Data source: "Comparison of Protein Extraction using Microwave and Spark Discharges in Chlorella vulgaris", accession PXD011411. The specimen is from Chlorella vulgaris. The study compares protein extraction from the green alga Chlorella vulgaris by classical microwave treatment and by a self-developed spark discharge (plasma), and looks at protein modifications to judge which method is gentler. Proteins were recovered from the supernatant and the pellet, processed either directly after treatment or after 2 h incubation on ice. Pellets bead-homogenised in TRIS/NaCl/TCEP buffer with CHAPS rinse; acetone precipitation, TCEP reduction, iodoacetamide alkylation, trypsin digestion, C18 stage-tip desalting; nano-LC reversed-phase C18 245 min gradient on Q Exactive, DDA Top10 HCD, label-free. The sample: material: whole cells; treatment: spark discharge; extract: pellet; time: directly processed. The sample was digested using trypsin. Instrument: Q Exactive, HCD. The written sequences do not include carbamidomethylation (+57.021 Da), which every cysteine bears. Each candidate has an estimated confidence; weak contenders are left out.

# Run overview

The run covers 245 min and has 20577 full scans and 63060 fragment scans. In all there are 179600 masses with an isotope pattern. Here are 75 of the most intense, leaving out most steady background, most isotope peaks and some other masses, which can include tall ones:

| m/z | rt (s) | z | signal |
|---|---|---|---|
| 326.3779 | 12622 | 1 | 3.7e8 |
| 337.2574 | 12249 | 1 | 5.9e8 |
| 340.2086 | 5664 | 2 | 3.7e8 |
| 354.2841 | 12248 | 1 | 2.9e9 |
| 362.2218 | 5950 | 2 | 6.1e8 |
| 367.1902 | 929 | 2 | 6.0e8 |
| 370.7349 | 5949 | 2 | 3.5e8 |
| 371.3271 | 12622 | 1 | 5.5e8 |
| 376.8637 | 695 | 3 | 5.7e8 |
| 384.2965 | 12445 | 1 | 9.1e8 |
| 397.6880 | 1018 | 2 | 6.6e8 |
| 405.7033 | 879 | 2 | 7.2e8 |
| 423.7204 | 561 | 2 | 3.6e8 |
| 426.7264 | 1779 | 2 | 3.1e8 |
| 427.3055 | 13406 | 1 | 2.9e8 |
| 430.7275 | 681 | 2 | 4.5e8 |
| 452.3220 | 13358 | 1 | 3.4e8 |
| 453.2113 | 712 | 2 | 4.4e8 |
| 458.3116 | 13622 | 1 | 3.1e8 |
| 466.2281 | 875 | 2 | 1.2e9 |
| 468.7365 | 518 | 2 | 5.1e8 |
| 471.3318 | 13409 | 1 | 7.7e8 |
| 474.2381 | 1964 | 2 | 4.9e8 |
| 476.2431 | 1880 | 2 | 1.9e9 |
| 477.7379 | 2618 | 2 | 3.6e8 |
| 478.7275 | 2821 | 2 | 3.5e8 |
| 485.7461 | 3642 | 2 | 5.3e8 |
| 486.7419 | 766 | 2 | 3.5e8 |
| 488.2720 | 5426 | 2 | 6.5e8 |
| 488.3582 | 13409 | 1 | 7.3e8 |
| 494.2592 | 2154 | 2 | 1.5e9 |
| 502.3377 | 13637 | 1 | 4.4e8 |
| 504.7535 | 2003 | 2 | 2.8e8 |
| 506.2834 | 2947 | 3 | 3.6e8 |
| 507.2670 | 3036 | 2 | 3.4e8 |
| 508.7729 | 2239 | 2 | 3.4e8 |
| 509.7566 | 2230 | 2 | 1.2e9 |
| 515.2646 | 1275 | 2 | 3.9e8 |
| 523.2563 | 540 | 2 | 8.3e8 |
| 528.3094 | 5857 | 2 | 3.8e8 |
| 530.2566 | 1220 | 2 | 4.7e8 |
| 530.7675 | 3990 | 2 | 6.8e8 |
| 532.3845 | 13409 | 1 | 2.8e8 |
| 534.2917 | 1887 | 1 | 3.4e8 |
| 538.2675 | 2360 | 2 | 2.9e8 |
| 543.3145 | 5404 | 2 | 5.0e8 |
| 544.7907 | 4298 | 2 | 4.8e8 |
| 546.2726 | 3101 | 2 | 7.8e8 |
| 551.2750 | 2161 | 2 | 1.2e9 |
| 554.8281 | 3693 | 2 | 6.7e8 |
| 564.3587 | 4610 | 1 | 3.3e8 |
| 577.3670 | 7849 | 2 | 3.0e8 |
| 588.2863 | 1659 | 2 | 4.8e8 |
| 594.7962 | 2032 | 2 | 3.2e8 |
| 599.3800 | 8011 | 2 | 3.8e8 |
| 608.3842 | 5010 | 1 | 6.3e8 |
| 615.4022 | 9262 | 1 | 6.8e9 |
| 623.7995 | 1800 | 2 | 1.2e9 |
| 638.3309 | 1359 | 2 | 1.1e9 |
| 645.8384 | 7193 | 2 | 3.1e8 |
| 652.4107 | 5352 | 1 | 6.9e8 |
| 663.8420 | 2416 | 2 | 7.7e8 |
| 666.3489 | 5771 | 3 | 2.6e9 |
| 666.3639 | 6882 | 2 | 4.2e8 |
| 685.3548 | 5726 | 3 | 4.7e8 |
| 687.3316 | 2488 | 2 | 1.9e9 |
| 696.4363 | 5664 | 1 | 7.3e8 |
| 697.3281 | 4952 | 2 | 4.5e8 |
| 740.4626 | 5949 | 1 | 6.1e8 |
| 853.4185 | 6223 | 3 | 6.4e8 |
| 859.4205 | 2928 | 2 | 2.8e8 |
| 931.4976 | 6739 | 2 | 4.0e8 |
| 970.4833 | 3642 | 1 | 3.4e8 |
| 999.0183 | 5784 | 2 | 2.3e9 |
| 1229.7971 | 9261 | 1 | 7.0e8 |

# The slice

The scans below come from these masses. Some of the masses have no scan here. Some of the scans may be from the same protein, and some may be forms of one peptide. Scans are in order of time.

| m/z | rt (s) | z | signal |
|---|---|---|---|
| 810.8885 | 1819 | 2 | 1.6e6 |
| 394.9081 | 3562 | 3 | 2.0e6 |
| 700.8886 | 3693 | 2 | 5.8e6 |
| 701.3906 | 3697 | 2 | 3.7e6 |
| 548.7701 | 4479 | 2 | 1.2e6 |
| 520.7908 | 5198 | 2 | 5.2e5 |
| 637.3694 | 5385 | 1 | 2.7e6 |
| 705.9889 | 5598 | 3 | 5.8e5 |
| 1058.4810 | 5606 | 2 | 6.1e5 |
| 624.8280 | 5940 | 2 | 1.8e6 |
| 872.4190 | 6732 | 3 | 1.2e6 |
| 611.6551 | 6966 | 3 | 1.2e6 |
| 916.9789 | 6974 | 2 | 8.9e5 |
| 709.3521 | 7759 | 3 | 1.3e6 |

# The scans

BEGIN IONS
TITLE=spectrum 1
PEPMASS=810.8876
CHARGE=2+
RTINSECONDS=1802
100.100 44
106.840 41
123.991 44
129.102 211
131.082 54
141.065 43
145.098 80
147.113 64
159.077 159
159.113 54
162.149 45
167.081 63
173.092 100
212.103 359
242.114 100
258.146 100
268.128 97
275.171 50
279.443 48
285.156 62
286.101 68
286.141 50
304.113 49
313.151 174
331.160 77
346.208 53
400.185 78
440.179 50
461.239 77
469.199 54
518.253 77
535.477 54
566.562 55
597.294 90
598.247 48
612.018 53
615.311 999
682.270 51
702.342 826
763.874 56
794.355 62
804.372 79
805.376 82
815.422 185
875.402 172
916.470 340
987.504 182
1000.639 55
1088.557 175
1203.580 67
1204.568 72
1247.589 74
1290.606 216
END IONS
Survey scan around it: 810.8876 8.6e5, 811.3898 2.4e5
Peak annotations:
147.113: y1 +K
275.171: y2 +Q
461.239: y4 +GE
518.253: y5 +G
615.311: y6 +P
702.342: y7 +S
815.422: y8 +I
916.470: y9 +T
987.504: y10 +A
1088.557: y11 +T
1203.580: y12 +D
1290.606: y13 +S
159.077: b2 +AS
331.160: b4 +AT
129.102: y1-H2O
258.146: y2-NH3
597.294: y6-H2O
141.065: b2-H2O
212.103: b3-H2O
313.151: b4-H2O
400.185: b5-H2O
131.082: a2
145.098: int AT-CO
173.092: int AT
242.114: int SPG
286.101: int TSD-H2O
304.113: int TSD
469.199: int PGGEQ
Candidates:
1. ASATSDTATISPGGEQK 0.99
From: argininosuccinate lyase (D9Q98_010468, A0A9D4TS90)

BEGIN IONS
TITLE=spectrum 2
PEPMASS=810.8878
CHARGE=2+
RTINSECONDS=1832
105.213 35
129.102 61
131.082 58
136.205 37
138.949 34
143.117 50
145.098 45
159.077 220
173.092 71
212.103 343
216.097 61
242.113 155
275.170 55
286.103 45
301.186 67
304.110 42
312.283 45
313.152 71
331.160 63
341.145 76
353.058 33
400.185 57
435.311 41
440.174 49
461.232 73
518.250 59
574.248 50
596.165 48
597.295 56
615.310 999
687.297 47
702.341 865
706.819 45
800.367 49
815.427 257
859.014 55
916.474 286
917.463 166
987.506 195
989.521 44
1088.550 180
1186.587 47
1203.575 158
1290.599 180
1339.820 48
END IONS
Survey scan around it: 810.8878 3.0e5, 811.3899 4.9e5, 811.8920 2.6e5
Same precursor as scan 1. The peaks in common include that scan's y6, y7, y8, y9, y10, y11, y12 and y13.
Peak annotations:
275.170: y2 +QK
461.232: y4 +GE
518.250: y5 +G
615.310: y6 +P
702.341: y7 +S
815.427: y8 +I
916.474: y9 +T
987.506: y10 +A
1088.550: y11 +T
1203.575: y12 +D
1290.599: y13 +S
159.077: b2 +AS
331.160: b4 +AT
129.102: y1-H2O
597.295: y6-H2O
212.103: b3-H2O
313.152: b4-H2O
400.185: b5-H2O
687.297: b8-H2O
131.082: a2
145.098: int AT-CO
173.092: int AT
242.113: int SPG
286.103: int TSD-H2O
304.110: int TSD
341.145: int PGGE
Candidates:
1. ASATSDTATISPGGEQK 0.99
From: argininosuccinate lyase (D9Q98_010468, A0A9D4TS90)

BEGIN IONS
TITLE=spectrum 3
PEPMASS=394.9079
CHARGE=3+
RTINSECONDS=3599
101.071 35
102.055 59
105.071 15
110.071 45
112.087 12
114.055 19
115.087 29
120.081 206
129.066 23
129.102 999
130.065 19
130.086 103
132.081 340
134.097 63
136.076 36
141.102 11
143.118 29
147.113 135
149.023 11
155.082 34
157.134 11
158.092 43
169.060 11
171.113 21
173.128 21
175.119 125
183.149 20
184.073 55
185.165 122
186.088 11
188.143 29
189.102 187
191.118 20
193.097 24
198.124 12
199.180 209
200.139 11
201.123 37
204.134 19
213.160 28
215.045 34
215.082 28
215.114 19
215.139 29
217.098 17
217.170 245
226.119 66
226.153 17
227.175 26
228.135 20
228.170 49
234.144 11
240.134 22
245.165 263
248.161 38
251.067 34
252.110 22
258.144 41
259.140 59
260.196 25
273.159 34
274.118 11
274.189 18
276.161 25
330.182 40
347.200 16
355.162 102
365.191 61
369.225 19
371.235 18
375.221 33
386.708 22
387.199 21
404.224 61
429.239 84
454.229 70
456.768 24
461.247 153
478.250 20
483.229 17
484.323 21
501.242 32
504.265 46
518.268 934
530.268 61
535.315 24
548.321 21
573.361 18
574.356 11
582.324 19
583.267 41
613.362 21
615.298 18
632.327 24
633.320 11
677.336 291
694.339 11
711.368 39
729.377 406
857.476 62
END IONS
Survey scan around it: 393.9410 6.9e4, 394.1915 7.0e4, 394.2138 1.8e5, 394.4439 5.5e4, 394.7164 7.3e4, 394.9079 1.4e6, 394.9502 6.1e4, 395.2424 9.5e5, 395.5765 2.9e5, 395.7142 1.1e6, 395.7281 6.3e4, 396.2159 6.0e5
Peak annotations:
147.113: y1 +K
375.221: y3 +VE
504.265: y4 +E
632.327: y5 +Q
729.377: y6 +P
365.191: y6++
857.476: y7 +K
429.239: y7++
535.315: y9++ +LV
227.175: b2 +LL
129.102: y1-H2O
130.086: y1-NH3
258.144: y2-H2O
615.298: y5-NH3
711.368: y6-H2O
199.180: a2
101.071: imm. Q
102.055: imm. E
Candidates:
1. LLVKPQEVEK 0.99
From: Chloroplast chaperonin 10 (D9Q98_005957, A0A9D4TWK8)

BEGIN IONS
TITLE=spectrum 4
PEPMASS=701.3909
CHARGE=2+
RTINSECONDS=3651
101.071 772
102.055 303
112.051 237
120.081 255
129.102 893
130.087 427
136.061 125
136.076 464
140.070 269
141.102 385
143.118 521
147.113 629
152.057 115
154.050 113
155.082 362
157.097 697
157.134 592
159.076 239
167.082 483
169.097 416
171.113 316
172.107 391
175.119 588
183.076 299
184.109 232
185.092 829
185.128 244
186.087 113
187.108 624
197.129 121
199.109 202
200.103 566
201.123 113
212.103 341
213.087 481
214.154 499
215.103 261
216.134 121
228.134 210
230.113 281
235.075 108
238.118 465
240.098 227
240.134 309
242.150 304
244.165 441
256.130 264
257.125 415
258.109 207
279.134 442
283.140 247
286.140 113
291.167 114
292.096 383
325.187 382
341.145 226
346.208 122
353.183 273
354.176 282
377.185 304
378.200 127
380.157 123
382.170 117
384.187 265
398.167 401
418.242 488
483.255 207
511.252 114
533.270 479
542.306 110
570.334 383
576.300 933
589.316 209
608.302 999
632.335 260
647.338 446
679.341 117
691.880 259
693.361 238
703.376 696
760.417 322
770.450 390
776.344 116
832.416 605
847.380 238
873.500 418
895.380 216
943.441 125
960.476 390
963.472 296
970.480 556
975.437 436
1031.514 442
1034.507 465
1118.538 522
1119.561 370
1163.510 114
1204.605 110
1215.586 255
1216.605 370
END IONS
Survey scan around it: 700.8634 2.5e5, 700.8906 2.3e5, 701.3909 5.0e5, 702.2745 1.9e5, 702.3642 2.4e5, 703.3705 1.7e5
Peak annotations:
147.113: y1 +K
291.167: y3 +SG
378.200: y4 +S
576.300: y6 +PT
647.338: y7 +A
760.417: y8 +L
873.500: y9 +L
230.113: b2 +QT
129.102: y1-H2O
130.087: y1-NH3
187.108: y2-NH3
542.306: y12-NH3++
212.103: b2-H2O
213.087: b2-NH3
283.140: b3-H2O
341.145: b4-NH3
398.167: b5-NH3
511.252: b6-NH3
101.071: a1
691.880: p-H2O++
186.087: int AGG
228.134: int GGI
286.140: int PTS
Candidates:
1. QTAGGILLAPTSSGK via the M+1 peak 0.99
From: Chloroplast chaperonin 10 (D9Q98_005957, A0A9D4TWK8)

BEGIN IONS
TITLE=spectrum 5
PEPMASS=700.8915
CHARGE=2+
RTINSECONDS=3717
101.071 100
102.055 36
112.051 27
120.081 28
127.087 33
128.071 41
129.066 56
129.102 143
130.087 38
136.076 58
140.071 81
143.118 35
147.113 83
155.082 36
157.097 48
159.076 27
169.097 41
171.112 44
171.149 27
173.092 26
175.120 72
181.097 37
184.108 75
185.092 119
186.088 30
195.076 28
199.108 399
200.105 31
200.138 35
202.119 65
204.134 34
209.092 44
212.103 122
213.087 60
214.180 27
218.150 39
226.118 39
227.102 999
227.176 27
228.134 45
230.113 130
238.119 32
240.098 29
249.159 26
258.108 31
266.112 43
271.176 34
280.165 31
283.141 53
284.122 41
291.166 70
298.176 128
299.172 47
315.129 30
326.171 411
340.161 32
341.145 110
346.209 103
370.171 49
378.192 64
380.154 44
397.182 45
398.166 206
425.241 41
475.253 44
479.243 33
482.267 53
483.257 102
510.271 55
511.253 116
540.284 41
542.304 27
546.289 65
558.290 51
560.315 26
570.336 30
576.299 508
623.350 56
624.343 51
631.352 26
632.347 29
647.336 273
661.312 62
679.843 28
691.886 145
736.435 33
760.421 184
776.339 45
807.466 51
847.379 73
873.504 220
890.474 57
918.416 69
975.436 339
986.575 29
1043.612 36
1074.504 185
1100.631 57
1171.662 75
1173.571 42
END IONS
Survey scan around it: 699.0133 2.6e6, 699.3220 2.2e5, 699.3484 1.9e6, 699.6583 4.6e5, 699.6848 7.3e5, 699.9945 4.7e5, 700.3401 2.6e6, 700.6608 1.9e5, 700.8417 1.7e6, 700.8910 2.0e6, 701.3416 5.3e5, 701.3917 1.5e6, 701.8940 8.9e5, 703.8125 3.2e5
Peak annotations:
147.113: y1 +K
204.134: y2 +G
291.166: y3 +S
479.243: y5 +TS
576.299: y6 +P
647.336: y7 +A
760.421: y8 +L
873.504: y9 +L
1043.612: y11 +GI
1100.631: y12 +G
1171.662: y13 +A
230.113: b2 +QT
129.102: y1-H2O
130.087: y1-NH3
558.290: y6-H2O
542.304: y12-NH3++
212.103: b2-H2O
213.087: b2-NH3
283.141: b3-H2O
284.122: b3-NH3
340.161: b4-H2O
341.145: b4-NH3
397.182: b5-H2O
398.166: b5-NH3
510.271: b6-H2O
511.253: b6-NH3
623.350: b7-H2O
736.435: b8-H2O
807.466: b9-H2O
101.071: a1
202.119: a2
691.886: p-H2O++
186.088: int AGG
228.134: int GGI
299.172: int AGGI
Candidates:
1. QTAGGILLAPTSSGK 0.99
From: Chloroplast chaperonin 10 (D9Q98_005957, A0A9D4TWK8)

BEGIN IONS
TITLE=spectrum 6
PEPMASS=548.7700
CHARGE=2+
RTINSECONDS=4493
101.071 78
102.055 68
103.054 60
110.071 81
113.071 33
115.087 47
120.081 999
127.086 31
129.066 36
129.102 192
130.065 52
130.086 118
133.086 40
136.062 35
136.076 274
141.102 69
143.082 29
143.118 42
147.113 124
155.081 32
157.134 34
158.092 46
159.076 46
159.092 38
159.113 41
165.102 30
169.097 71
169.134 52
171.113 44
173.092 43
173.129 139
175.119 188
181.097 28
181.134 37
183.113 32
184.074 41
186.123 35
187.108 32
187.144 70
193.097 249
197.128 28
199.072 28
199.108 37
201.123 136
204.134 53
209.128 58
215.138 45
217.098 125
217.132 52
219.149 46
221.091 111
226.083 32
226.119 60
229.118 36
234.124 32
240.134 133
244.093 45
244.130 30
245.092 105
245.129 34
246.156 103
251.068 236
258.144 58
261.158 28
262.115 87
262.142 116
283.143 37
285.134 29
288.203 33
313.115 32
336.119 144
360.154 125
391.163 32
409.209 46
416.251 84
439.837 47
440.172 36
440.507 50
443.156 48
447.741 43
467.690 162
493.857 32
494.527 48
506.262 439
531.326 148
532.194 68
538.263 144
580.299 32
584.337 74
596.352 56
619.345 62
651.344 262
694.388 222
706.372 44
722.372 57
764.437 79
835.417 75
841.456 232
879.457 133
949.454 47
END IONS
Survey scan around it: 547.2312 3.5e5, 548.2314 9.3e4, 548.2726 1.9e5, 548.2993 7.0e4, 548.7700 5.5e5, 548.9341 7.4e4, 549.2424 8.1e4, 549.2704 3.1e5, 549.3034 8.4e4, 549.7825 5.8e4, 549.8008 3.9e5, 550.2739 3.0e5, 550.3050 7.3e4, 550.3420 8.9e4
Peak annotations:
147.113: y1 +K
262.142: y2 +D
409.209: y3 +F
506.262: y4 +P
619.345: y5 +L
706.372: y6 +S
835.417: y7 +E
949.454: y8 +N
262.115: b2 +FN
391.163: b3 +E
129.102: y1-H2O
130.086: y1-NH3
244.130: y2-H2O
245.092: b2-NH3
234.124: a2
360.154: int PFD
102.055: imm. E
120.081: imm. F
Candidates:
1. FNESLPFDK 0.99
From: argininosuccinate lyase (D9Q98_010468, A0A9D4TS90)

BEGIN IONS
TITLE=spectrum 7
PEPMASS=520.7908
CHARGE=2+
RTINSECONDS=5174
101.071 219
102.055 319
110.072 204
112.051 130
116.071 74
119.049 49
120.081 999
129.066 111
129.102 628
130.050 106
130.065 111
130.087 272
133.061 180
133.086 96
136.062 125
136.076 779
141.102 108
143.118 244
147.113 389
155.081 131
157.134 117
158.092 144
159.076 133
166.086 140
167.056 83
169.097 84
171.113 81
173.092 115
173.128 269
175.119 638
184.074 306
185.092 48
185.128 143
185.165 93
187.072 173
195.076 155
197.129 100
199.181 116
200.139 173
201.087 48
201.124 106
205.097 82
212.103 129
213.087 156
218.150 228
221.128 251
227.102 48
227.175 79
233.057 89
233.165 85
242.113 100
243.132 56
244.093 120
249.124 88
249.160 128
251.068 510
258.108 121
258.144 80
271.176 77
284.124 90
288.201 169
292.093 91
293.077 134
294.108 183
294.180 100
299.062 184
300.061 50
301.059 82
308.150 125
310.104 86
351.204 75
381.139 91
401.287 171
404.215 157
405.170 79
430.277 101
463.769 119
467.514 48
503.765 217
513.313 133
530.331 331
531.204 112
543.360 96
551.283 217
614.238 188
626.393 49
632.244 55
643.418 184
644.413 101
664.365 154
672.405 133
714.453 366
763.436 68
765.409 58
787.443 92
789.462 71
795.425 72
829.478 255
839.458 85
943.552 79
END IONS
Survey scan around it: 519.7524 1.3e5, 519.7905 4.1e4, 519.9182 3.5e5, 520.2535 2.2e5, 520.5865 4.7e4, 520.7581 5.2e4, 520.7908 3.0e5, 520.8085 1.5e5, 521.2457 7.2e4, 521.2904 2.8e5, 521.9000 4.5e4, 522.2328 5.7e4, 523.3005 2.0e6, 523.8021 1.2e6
Peak annotations:
175.119: y1 +R
288.201: y2 +L
401.287: y3 +L
530.331: y4 +E
643.418: y5 +L
714.453: y6 +A
829.478: y7 +D
463.769: y8++ +P
212.103: b2 +NP
158.092: y1-NH3
271.176: y2-NH3
626.393: y5-NH3
195.076: b2-NH3
310.104: b3-NH3
381.139: b4-NH3
102.055: imm. E
Candidates:
1. NPDALELLR 0.99
From: argininosuccinate lyase (D9Q98_010468, A0A9D4TS90)

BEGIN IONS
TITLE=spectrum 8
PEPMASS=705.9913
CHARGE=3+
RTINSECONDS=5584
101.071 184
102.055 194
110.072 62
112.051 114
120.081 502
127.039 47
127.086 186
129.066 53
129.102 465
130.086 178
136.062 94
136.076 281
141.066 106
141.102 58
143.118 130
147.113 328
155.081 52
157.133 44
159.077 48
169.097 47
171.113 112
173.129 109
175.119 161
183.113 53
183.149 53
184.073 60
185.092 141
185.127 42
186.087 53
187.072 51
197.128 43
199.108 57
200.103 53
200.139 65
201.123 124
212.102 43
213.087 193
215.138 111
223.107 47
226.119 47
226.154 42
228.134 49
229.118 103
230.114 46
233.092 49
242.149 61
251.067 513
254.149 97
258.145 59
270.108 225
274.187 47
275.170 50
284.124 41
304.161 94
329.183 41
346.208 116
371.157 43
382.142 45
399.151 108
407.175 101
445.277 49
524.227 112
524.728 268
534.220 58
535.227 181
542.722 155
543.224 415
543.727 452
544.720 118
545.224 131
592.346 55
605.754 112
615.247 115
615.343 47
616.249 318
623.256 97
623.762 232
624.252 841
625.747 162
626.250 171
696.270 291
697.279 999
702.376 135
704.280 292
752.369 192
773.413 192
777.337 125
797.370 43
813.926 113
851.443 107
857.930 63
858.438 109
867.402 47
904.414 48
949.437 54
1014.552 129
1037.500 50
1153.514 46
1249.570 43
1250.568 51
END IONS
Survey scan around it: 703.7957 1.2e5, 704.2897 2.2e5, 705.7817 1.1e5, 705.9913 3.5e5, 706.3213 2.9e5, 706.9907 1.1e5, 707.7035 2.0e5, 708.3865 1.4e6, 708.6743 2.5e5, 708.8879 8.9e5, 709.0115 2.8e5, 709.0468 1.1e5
Peak annotations:
147.113: y1 +K
275.170: y2 +Q
346.208: y3 +A
445.277: y4 +V
592.346: y5 +F
752.369: y6 +C
851.443: y7 +V
1037.500: y9 +GE
1249.570: y11 +PD
129.102: y1-H2O
130.086: y1-NH3
258.145: y2-NH3
329.183: y3-NH3
233.092: b2-H2O
223.107: a2
101.071: imm. Q
102.055: imm. E
120.081: imm. F
136.076: imm. Y
1250.568: y11 M+1
Candidates:
1. YSSSDVEVPDGEVCFVAQK 0.99
From: Chloroplast chaperonin 10 (D9Q98_005957, A0A9D4TWK8)

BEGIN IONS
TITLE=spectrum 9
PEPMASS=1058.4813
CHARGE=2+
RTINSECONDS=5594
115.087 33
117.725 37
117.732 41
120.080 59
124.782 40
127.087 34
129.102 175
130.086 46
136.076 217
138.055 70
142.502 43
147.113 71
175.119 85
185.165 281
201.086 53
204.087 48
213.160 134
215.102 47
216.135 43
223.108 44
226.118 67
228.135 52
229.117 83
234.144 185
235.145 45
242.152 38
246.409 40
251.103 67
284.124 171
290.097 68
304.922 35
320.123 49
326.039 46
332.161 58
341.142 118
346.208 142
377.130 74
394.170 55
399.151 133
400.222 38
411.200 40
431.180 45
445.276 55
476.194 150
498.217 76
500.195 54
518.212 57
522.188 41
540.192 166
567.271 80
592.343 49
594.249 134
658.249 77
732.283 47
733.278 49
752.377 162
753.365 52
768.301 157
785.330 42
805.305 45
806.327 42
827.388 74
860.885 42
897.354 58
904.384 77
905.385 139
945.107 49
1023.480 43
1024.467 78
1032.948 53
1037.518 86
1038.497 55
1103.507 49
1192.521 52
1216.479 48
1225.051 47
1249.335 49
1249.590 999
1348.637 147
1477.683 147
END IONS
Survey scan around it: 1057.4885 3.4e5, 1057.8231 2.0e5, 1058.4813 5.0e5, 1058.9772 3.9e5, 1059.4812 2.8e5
Same neutral mass as scan 8, in a different charge state and at about the same time. Recurring here: that scan's y1, y3, y4, y5, y6, y9 and y11.
Peak annotations:
147.113: y1 +K
346.208: y3 +AQ
445.276: y4 +V
592.343: y5 +F
752.377: y6 +C
1037.518: y9 +GEV
1249.590: y11 +PD
1348.637: y12 +V
1477.683: y13 +E
251.103: b2 +YS
540.192: b5 +SSD
768.301: b7 +VE
129.102: y1-H2O
130.086: y1-NH3
320.123: b3-H2O
522.188: b5-H2O
223.108: a2
290.097: int SSD
377.130: int SSSD
399.151: int PDGE
431.180: int SDVE
498.217: int PDGEV
658.249: int PDGEVC
120.080: imm. F
136.076: imm. Y
Candidates:
1. YSSSDVEVPDGEVCFVAQK 0.99
From: Chloroplast chaperonin 10 (D9Q98_005957, A0A9D4TWK8)

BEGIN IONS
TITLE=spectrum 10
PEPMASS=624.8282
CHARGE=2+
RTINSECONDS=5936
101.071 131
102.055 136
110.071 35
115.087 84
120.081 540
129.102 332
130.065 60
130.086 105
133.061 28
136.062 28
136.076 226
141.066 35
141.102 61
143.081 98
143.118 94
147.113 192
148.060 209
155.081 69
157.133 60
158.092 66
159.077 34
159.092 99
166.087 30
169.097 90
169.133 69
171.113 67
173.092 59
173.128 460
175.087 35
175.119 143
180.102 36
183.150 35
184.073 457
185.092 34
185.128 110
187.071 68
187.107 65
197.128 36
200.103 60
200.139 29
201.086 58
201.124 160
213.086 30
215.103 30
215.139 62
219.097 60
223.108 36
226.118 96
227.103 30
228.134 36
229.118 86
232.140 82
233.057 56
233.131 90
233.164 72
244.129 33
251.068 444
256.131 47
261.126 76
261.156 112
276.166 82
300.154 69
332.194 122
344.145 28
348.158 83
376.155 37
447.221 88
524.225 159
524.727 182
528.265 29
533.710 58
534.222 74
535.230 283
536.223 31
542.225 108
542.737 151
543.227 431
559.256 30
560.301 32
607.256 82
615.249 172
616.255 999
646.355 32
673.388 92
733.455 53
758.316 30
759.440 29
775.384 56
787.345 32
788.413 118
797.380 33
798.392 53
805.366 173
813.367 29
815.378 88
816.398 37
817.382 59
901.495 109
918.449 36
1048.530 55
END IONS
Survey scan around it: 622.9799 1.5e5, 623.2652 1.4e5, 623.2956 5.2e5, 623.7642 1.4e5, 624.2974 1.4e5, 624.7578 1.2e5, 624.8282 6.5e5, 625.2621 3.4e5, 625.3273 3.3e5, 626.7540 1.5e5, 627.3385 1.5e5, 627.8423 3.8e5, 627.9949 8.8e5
Peak annotations:
147.113: y1 +K
261.156: y2 +N
332.194: y3 +A
447.221: y4 +D
560.301: y5 +L
673.388: y6 +L
788.413: y7 +D
901.495: y8 +L
1048.530: y9 +M(+15.99)
201.124: b2 +SL
348.158: b3 +M(+15.99)
129.102: y1-H2O
130.086: y1-NH3
244.129: y2-NH3
173.128: a2
Candidates:
1. SLM(+15.99)LDLLDANK 0.99
From: Glucose-1-phosphate adenylyltransferase (D9Q98_005307, A0A9D4YWS1)

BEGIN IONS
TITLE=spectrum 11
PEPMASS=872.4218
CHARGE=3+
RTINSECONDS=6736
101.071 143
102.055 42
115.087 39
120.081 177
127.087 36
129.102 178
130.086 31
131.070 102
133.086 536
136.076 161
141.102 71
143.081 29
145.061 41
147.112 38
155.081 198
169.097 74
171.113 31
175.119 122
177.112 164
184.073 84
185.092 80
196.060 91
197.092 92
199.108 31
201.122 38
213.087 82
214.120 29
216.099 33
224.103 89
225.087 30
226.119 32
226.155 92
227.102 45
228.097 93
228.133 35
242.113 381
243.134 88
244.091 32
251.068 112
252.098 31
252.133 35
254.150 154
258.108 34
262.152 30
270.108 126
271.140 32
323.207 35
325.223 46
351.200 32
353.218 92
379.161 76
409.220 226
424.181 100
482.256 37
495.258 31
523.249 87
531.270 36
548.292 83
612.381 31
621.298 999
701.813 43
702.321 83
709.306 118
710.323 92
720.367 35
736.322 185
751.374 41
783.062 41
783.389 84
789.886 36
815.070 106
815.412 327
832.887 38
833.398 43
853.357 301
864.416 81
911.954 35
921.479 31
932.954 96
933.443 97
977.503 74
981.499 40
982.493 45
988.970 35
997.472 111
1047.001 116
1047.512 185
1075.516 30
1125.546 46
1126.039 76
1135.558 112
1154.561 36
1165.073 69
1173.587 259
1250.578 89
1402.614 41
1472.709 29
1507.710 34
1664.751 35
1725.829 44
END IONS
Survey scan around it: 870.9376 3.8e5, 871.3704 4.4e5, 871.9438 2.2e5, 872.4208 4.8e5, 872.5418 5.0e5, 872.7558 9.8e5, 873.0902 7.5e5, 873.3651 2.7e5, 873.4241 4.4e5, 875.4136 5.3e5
Peak annotations: no assignments
Candidates: none found

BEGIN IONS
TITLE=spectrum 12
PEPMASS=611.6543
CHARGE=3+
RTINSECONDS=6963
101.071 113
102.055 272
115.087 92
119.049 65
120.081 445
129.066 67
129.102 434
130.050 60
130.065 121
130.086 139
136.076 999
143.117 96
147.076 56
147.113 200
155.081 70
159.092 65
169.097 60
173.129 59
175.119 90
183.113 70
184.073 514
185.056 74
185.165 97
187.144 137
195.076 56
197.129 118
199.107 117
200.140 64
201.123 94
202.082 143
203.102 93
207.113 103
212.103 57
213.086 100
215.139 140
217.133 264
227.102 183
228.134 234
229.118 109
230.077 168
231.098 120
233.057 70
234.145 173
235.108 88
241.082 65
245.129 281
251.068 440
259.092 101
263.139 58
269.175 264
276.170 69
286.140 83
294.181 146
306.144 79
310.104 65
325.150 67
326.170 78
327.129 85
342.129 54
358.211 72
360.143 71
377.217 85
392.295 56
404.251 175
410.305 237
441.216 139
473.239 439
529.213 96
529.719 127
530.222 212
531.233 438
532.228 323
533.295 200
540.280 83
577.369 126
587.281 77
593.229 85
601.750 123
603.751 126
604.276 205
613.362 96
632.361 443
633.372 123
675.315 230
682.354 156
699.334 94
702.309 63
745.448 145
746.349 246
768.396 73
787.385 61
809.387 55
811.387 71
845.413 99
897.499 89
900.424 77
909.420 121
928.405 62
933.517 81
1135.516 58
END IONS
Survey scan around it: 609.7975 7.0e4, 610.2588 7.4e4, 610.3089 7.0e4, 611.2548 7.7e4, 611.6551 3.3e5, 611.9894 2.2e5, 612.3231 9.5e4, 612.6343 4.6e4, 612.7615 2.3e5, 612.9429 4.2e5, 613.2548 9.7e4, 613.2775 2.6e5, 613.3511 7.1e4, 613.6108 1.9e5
Peak annotations:
147.113: y1 +K
234.145: y2 +S
404.251: y4 +GL
533.295: y5 +E
632.361: y6 +V
745.448: y7 +I
933.517: y9 +ST
129.066: b2 +AG
228.134: b3 +V
900.424: b9
129.102: y1-H2O
130.086: y1-NH3
811.387: b8-H2O
101.071: a2
200.140: a3
102.055: imm. E
Candidates:
1. AGVLTEEEASTIVEGLSK 0.99
From: argininosuccinate lyase (D9Q98_010468, A0A9D4TS90)

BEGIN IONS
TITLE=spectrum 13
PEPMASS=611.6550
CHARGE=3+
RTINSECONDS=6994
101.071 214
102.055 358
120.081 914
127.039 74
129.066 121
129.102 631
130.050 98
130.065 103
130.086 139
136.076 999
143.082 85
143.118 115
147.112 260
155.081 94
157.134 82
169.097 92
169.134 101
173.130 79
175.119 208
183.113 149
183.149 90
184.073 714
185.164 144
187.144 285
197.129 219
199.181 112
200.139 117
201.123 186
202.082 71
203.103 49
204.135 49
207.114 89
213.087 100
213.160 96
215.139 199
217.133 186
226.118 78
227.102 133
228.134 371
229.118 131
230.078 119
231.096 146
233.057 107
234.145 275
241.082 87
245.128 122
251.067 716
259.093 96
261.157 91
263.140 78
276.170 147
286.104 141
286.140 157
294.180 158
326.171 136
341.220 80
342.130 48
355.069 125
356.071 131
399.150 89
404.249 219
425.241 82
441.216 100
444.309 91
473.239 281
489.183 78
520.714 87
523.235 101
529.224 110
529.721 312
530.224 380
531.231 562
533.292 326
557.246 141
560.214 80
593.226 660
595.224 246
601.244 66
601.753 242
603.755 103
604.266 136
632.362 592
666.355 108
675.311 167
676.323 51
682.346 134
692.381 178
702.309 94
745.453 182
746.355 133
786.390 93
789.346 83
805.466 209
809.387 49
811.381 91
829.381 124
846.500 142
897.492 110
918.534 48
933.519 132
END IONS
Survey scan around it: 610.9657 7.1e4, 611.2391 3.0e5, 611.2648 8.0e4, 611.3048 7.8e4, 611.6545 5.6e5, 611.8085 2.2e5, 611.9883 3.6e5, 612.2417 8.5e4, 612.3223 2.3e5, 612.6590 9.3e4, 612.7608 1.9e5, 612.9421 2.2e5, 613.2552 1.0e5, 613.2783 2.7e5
Same precursor as scan 12. The peaks in common include that scan's b3, y1, y2, y4, y5, y6, y7 and y9.
Peak annotations:
147.112: y1 +K
234.145: y2 +S
404.249: y4 +GL
533.292: y5 +E
632.362: y6 +V
745.453: y7 +I
846.500: y8 +T
933.519: y9 +S
129.066: b2 +AG
228.134: b3 +V
341.220: b4 +L
829.381: b8
129.102: y1-H2O
130.086: y1-NH3
682.346: b7-H2O
811.381: b8-H2O
101.071: a2
200.139: a3
102.055: imm. E
Candidates:
1. AGVLTEEEASTIVEGLSK 0.99
From: argininosuccinate lyase (D9Q98_010468, A0A9D4TS90)

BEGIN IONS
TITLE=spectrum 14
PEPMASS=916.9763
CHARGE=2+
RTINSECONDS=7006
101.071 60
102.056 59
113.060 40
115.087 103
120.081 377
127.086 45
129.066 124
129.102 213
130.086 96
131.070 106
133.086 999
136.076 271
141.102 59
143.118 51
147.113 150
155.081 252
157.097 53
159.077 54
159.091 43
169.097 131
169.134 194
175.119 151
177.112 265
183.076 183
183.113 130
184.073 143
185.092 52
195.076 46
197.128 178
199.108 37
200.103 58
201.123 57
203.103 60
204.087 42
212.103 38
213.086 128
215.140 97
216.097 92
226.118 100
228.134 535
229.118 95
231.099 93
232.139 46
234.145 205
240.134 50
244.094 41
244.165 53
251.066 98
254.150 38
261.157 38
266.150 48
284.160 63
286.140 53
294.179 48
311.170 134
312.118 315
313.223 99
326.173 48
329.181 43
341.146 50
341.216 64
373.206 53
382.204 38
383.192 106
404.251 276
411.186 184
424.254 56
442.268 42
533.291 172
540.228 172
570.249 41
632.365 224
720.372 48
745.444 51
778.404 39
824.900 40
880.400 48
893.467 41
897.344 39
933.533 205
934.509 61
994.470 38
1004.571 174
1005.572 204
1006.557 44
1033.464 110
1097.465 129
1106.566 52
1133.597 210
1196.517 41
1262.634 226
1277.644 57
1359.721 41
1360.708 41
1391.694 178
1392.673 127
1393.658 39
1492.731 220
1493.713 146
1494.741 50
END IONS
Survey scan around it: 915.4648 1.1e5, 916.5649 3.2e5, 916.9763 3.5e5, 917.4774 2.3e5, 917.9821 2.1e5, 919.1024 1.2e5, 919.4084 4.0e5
The same neutral mass as scan 12, at another charge. The peaks in common include scan 12's b3, y1, y2, y4, y5, y6, y7 and y9.
Peak annotations:
147.113: y1 +K
234.145: y2 +S
404.251: y4 +GL
533.291: y5 +E
632.365: y6 +V
745.444: y7 +I
933.533: y9 +ST
1004.571: y10 +A
1133.597: y11 +E
1262.634: y12 +E
1391.694: y13 +E
1492.731: y14 +T
129.066: b2 +AG
228.134: b3 +V
341.216: b4 +L
442.268: b5 +T
129.102: y1-H2O
130.086: y1-NH3
424.254: b5-H2O
101.071: a2
313.223: a4
286.140: int VEG
373.206: int ASTI
102.056: imm. E
1005.572: y10 M+1
Candidates:
1. AGVLTEEEASTIVEGLSK 0.99
From: argininosuccinate lyase (D9Q98_010468, A0A9D4TS90)

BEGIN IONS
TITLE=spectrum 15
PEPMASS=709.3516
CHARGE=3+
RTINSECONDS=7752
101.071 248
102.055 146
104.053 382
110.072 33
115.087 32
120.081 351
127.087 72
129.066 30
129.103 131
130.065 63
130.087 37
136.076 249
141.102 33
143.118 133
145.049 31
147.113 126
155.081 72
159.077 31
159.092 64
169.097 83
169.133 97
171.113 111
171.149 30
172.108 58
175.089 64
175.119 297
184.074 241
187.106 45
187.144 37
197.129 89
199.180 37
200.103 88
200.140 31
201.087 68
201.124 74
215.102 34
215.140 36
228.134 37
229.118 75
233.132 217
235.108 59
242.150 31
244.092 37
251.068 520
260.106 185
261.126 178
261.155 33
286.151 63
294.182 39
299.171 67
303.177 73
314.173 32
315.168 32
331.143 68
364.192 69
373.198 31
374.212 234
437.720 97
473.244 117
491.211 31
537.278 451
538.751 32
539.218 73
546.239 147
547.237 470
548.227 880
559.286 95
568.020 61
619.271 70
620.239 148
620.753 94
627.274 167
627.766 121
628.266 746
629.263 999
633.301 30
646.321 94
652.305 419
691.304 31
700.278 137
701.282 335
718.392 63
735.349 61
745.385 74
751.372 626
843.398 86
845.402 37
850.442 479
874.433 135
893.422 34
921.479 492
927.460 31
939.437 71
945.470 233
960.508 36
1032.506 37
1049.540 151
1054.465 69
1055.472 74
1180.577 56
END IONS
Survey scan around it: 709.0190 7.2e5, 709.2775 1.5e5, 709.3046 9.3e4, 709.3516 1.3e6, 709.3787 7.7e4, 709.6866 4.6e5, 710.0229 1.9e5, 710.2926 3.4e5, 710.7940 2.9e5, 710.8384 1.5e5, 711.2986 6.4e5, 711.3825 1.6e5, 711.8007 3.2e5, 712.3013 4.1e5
Peak annotations: no assignments
Candidates: unidentified
Part of the spectrum fits: M(+15.99)ILGQSVEAMQAVVDYAQR [z=3] - y1 175.119, b2 261.126, y2 303.177, b3 374.212, y4 537.278, b6 646.321, y5 652.305, y6 751.372, y7 850.442, b8 874.433, y8 921.479, b9 945.470, y9 1049.540, y10 1180.577

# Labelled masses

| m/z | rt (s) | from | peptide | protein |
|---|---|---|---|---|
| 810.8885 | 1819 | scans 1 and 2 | ASATSDTATISPGGEQK | argininosuccinate lyase (A0A9D4TS90) |
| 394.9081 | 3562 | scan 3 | LLVKPQEVEK | Chloroplast chaperonin 10 (A0A9D4TWK8) |
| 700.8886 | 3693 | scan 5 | QTAGGILLAPTSSGK | Chloroplast chaperonin 10 (A0A9D4TWK8) |
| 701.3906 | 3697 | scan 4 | QTAGGILLAPTSSGK via the M+1 peak | Chloroplast chaperonin 10 (A0A9D4TWK8) |
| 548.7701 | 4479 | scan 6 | FNESLPFDK | argininosuccinate lyase (A0A9D4TS90) |
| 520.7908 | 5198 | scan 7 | NPDALELLR | argininosuccinate lyase (A0A9D4TS90) |
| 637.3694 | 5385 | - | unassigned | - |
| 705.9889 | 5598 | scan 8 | YSSSDVEVPDGEVCFVAQK | Chloroplast chaperonin 10 (A0A9D4TWK8) |
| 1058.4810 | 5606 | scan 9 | YSSSDVEVPDGEVCFVAQK | Chloroplast chaperonin 10 (A0A9D4TWK8) |
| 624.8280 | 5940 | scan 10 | SLM(+15.99)LDLLDANK | Glucose-1-phosphate adenylyltransferase (A0A9D4YWS1) |
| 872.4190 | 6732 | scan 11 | unassigned | - |
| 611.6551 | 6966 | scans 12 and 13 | AGVLTEEEASTIVEGLSK | argininosuccinate lyase (A0A9D4TS90) |
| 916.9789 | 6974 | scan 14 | AGVLTEEEASTIVEGLSK | argininosuccinate lyase (A0A9D4TS90) |
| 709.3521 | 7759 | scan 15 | unassigned | - |

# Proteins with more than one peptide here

- Scans 1, 2, 6, 7, 12, 13 and 14: 4 peptides of argininosuccinate lyase (D9Q98_010468, A0A9D4TS90). These scans cover residues 3-19, 37-45, 65-82 and 303-311 of its 475 residues.
- Scans 3, 4, 5, 8 and 9: 3 peptides of Chloroplast chaperonin 10 (D9Q98_005957, A0A9D4TWK8). These scans cover residues 67-91 and 123-141 of its 148 residues.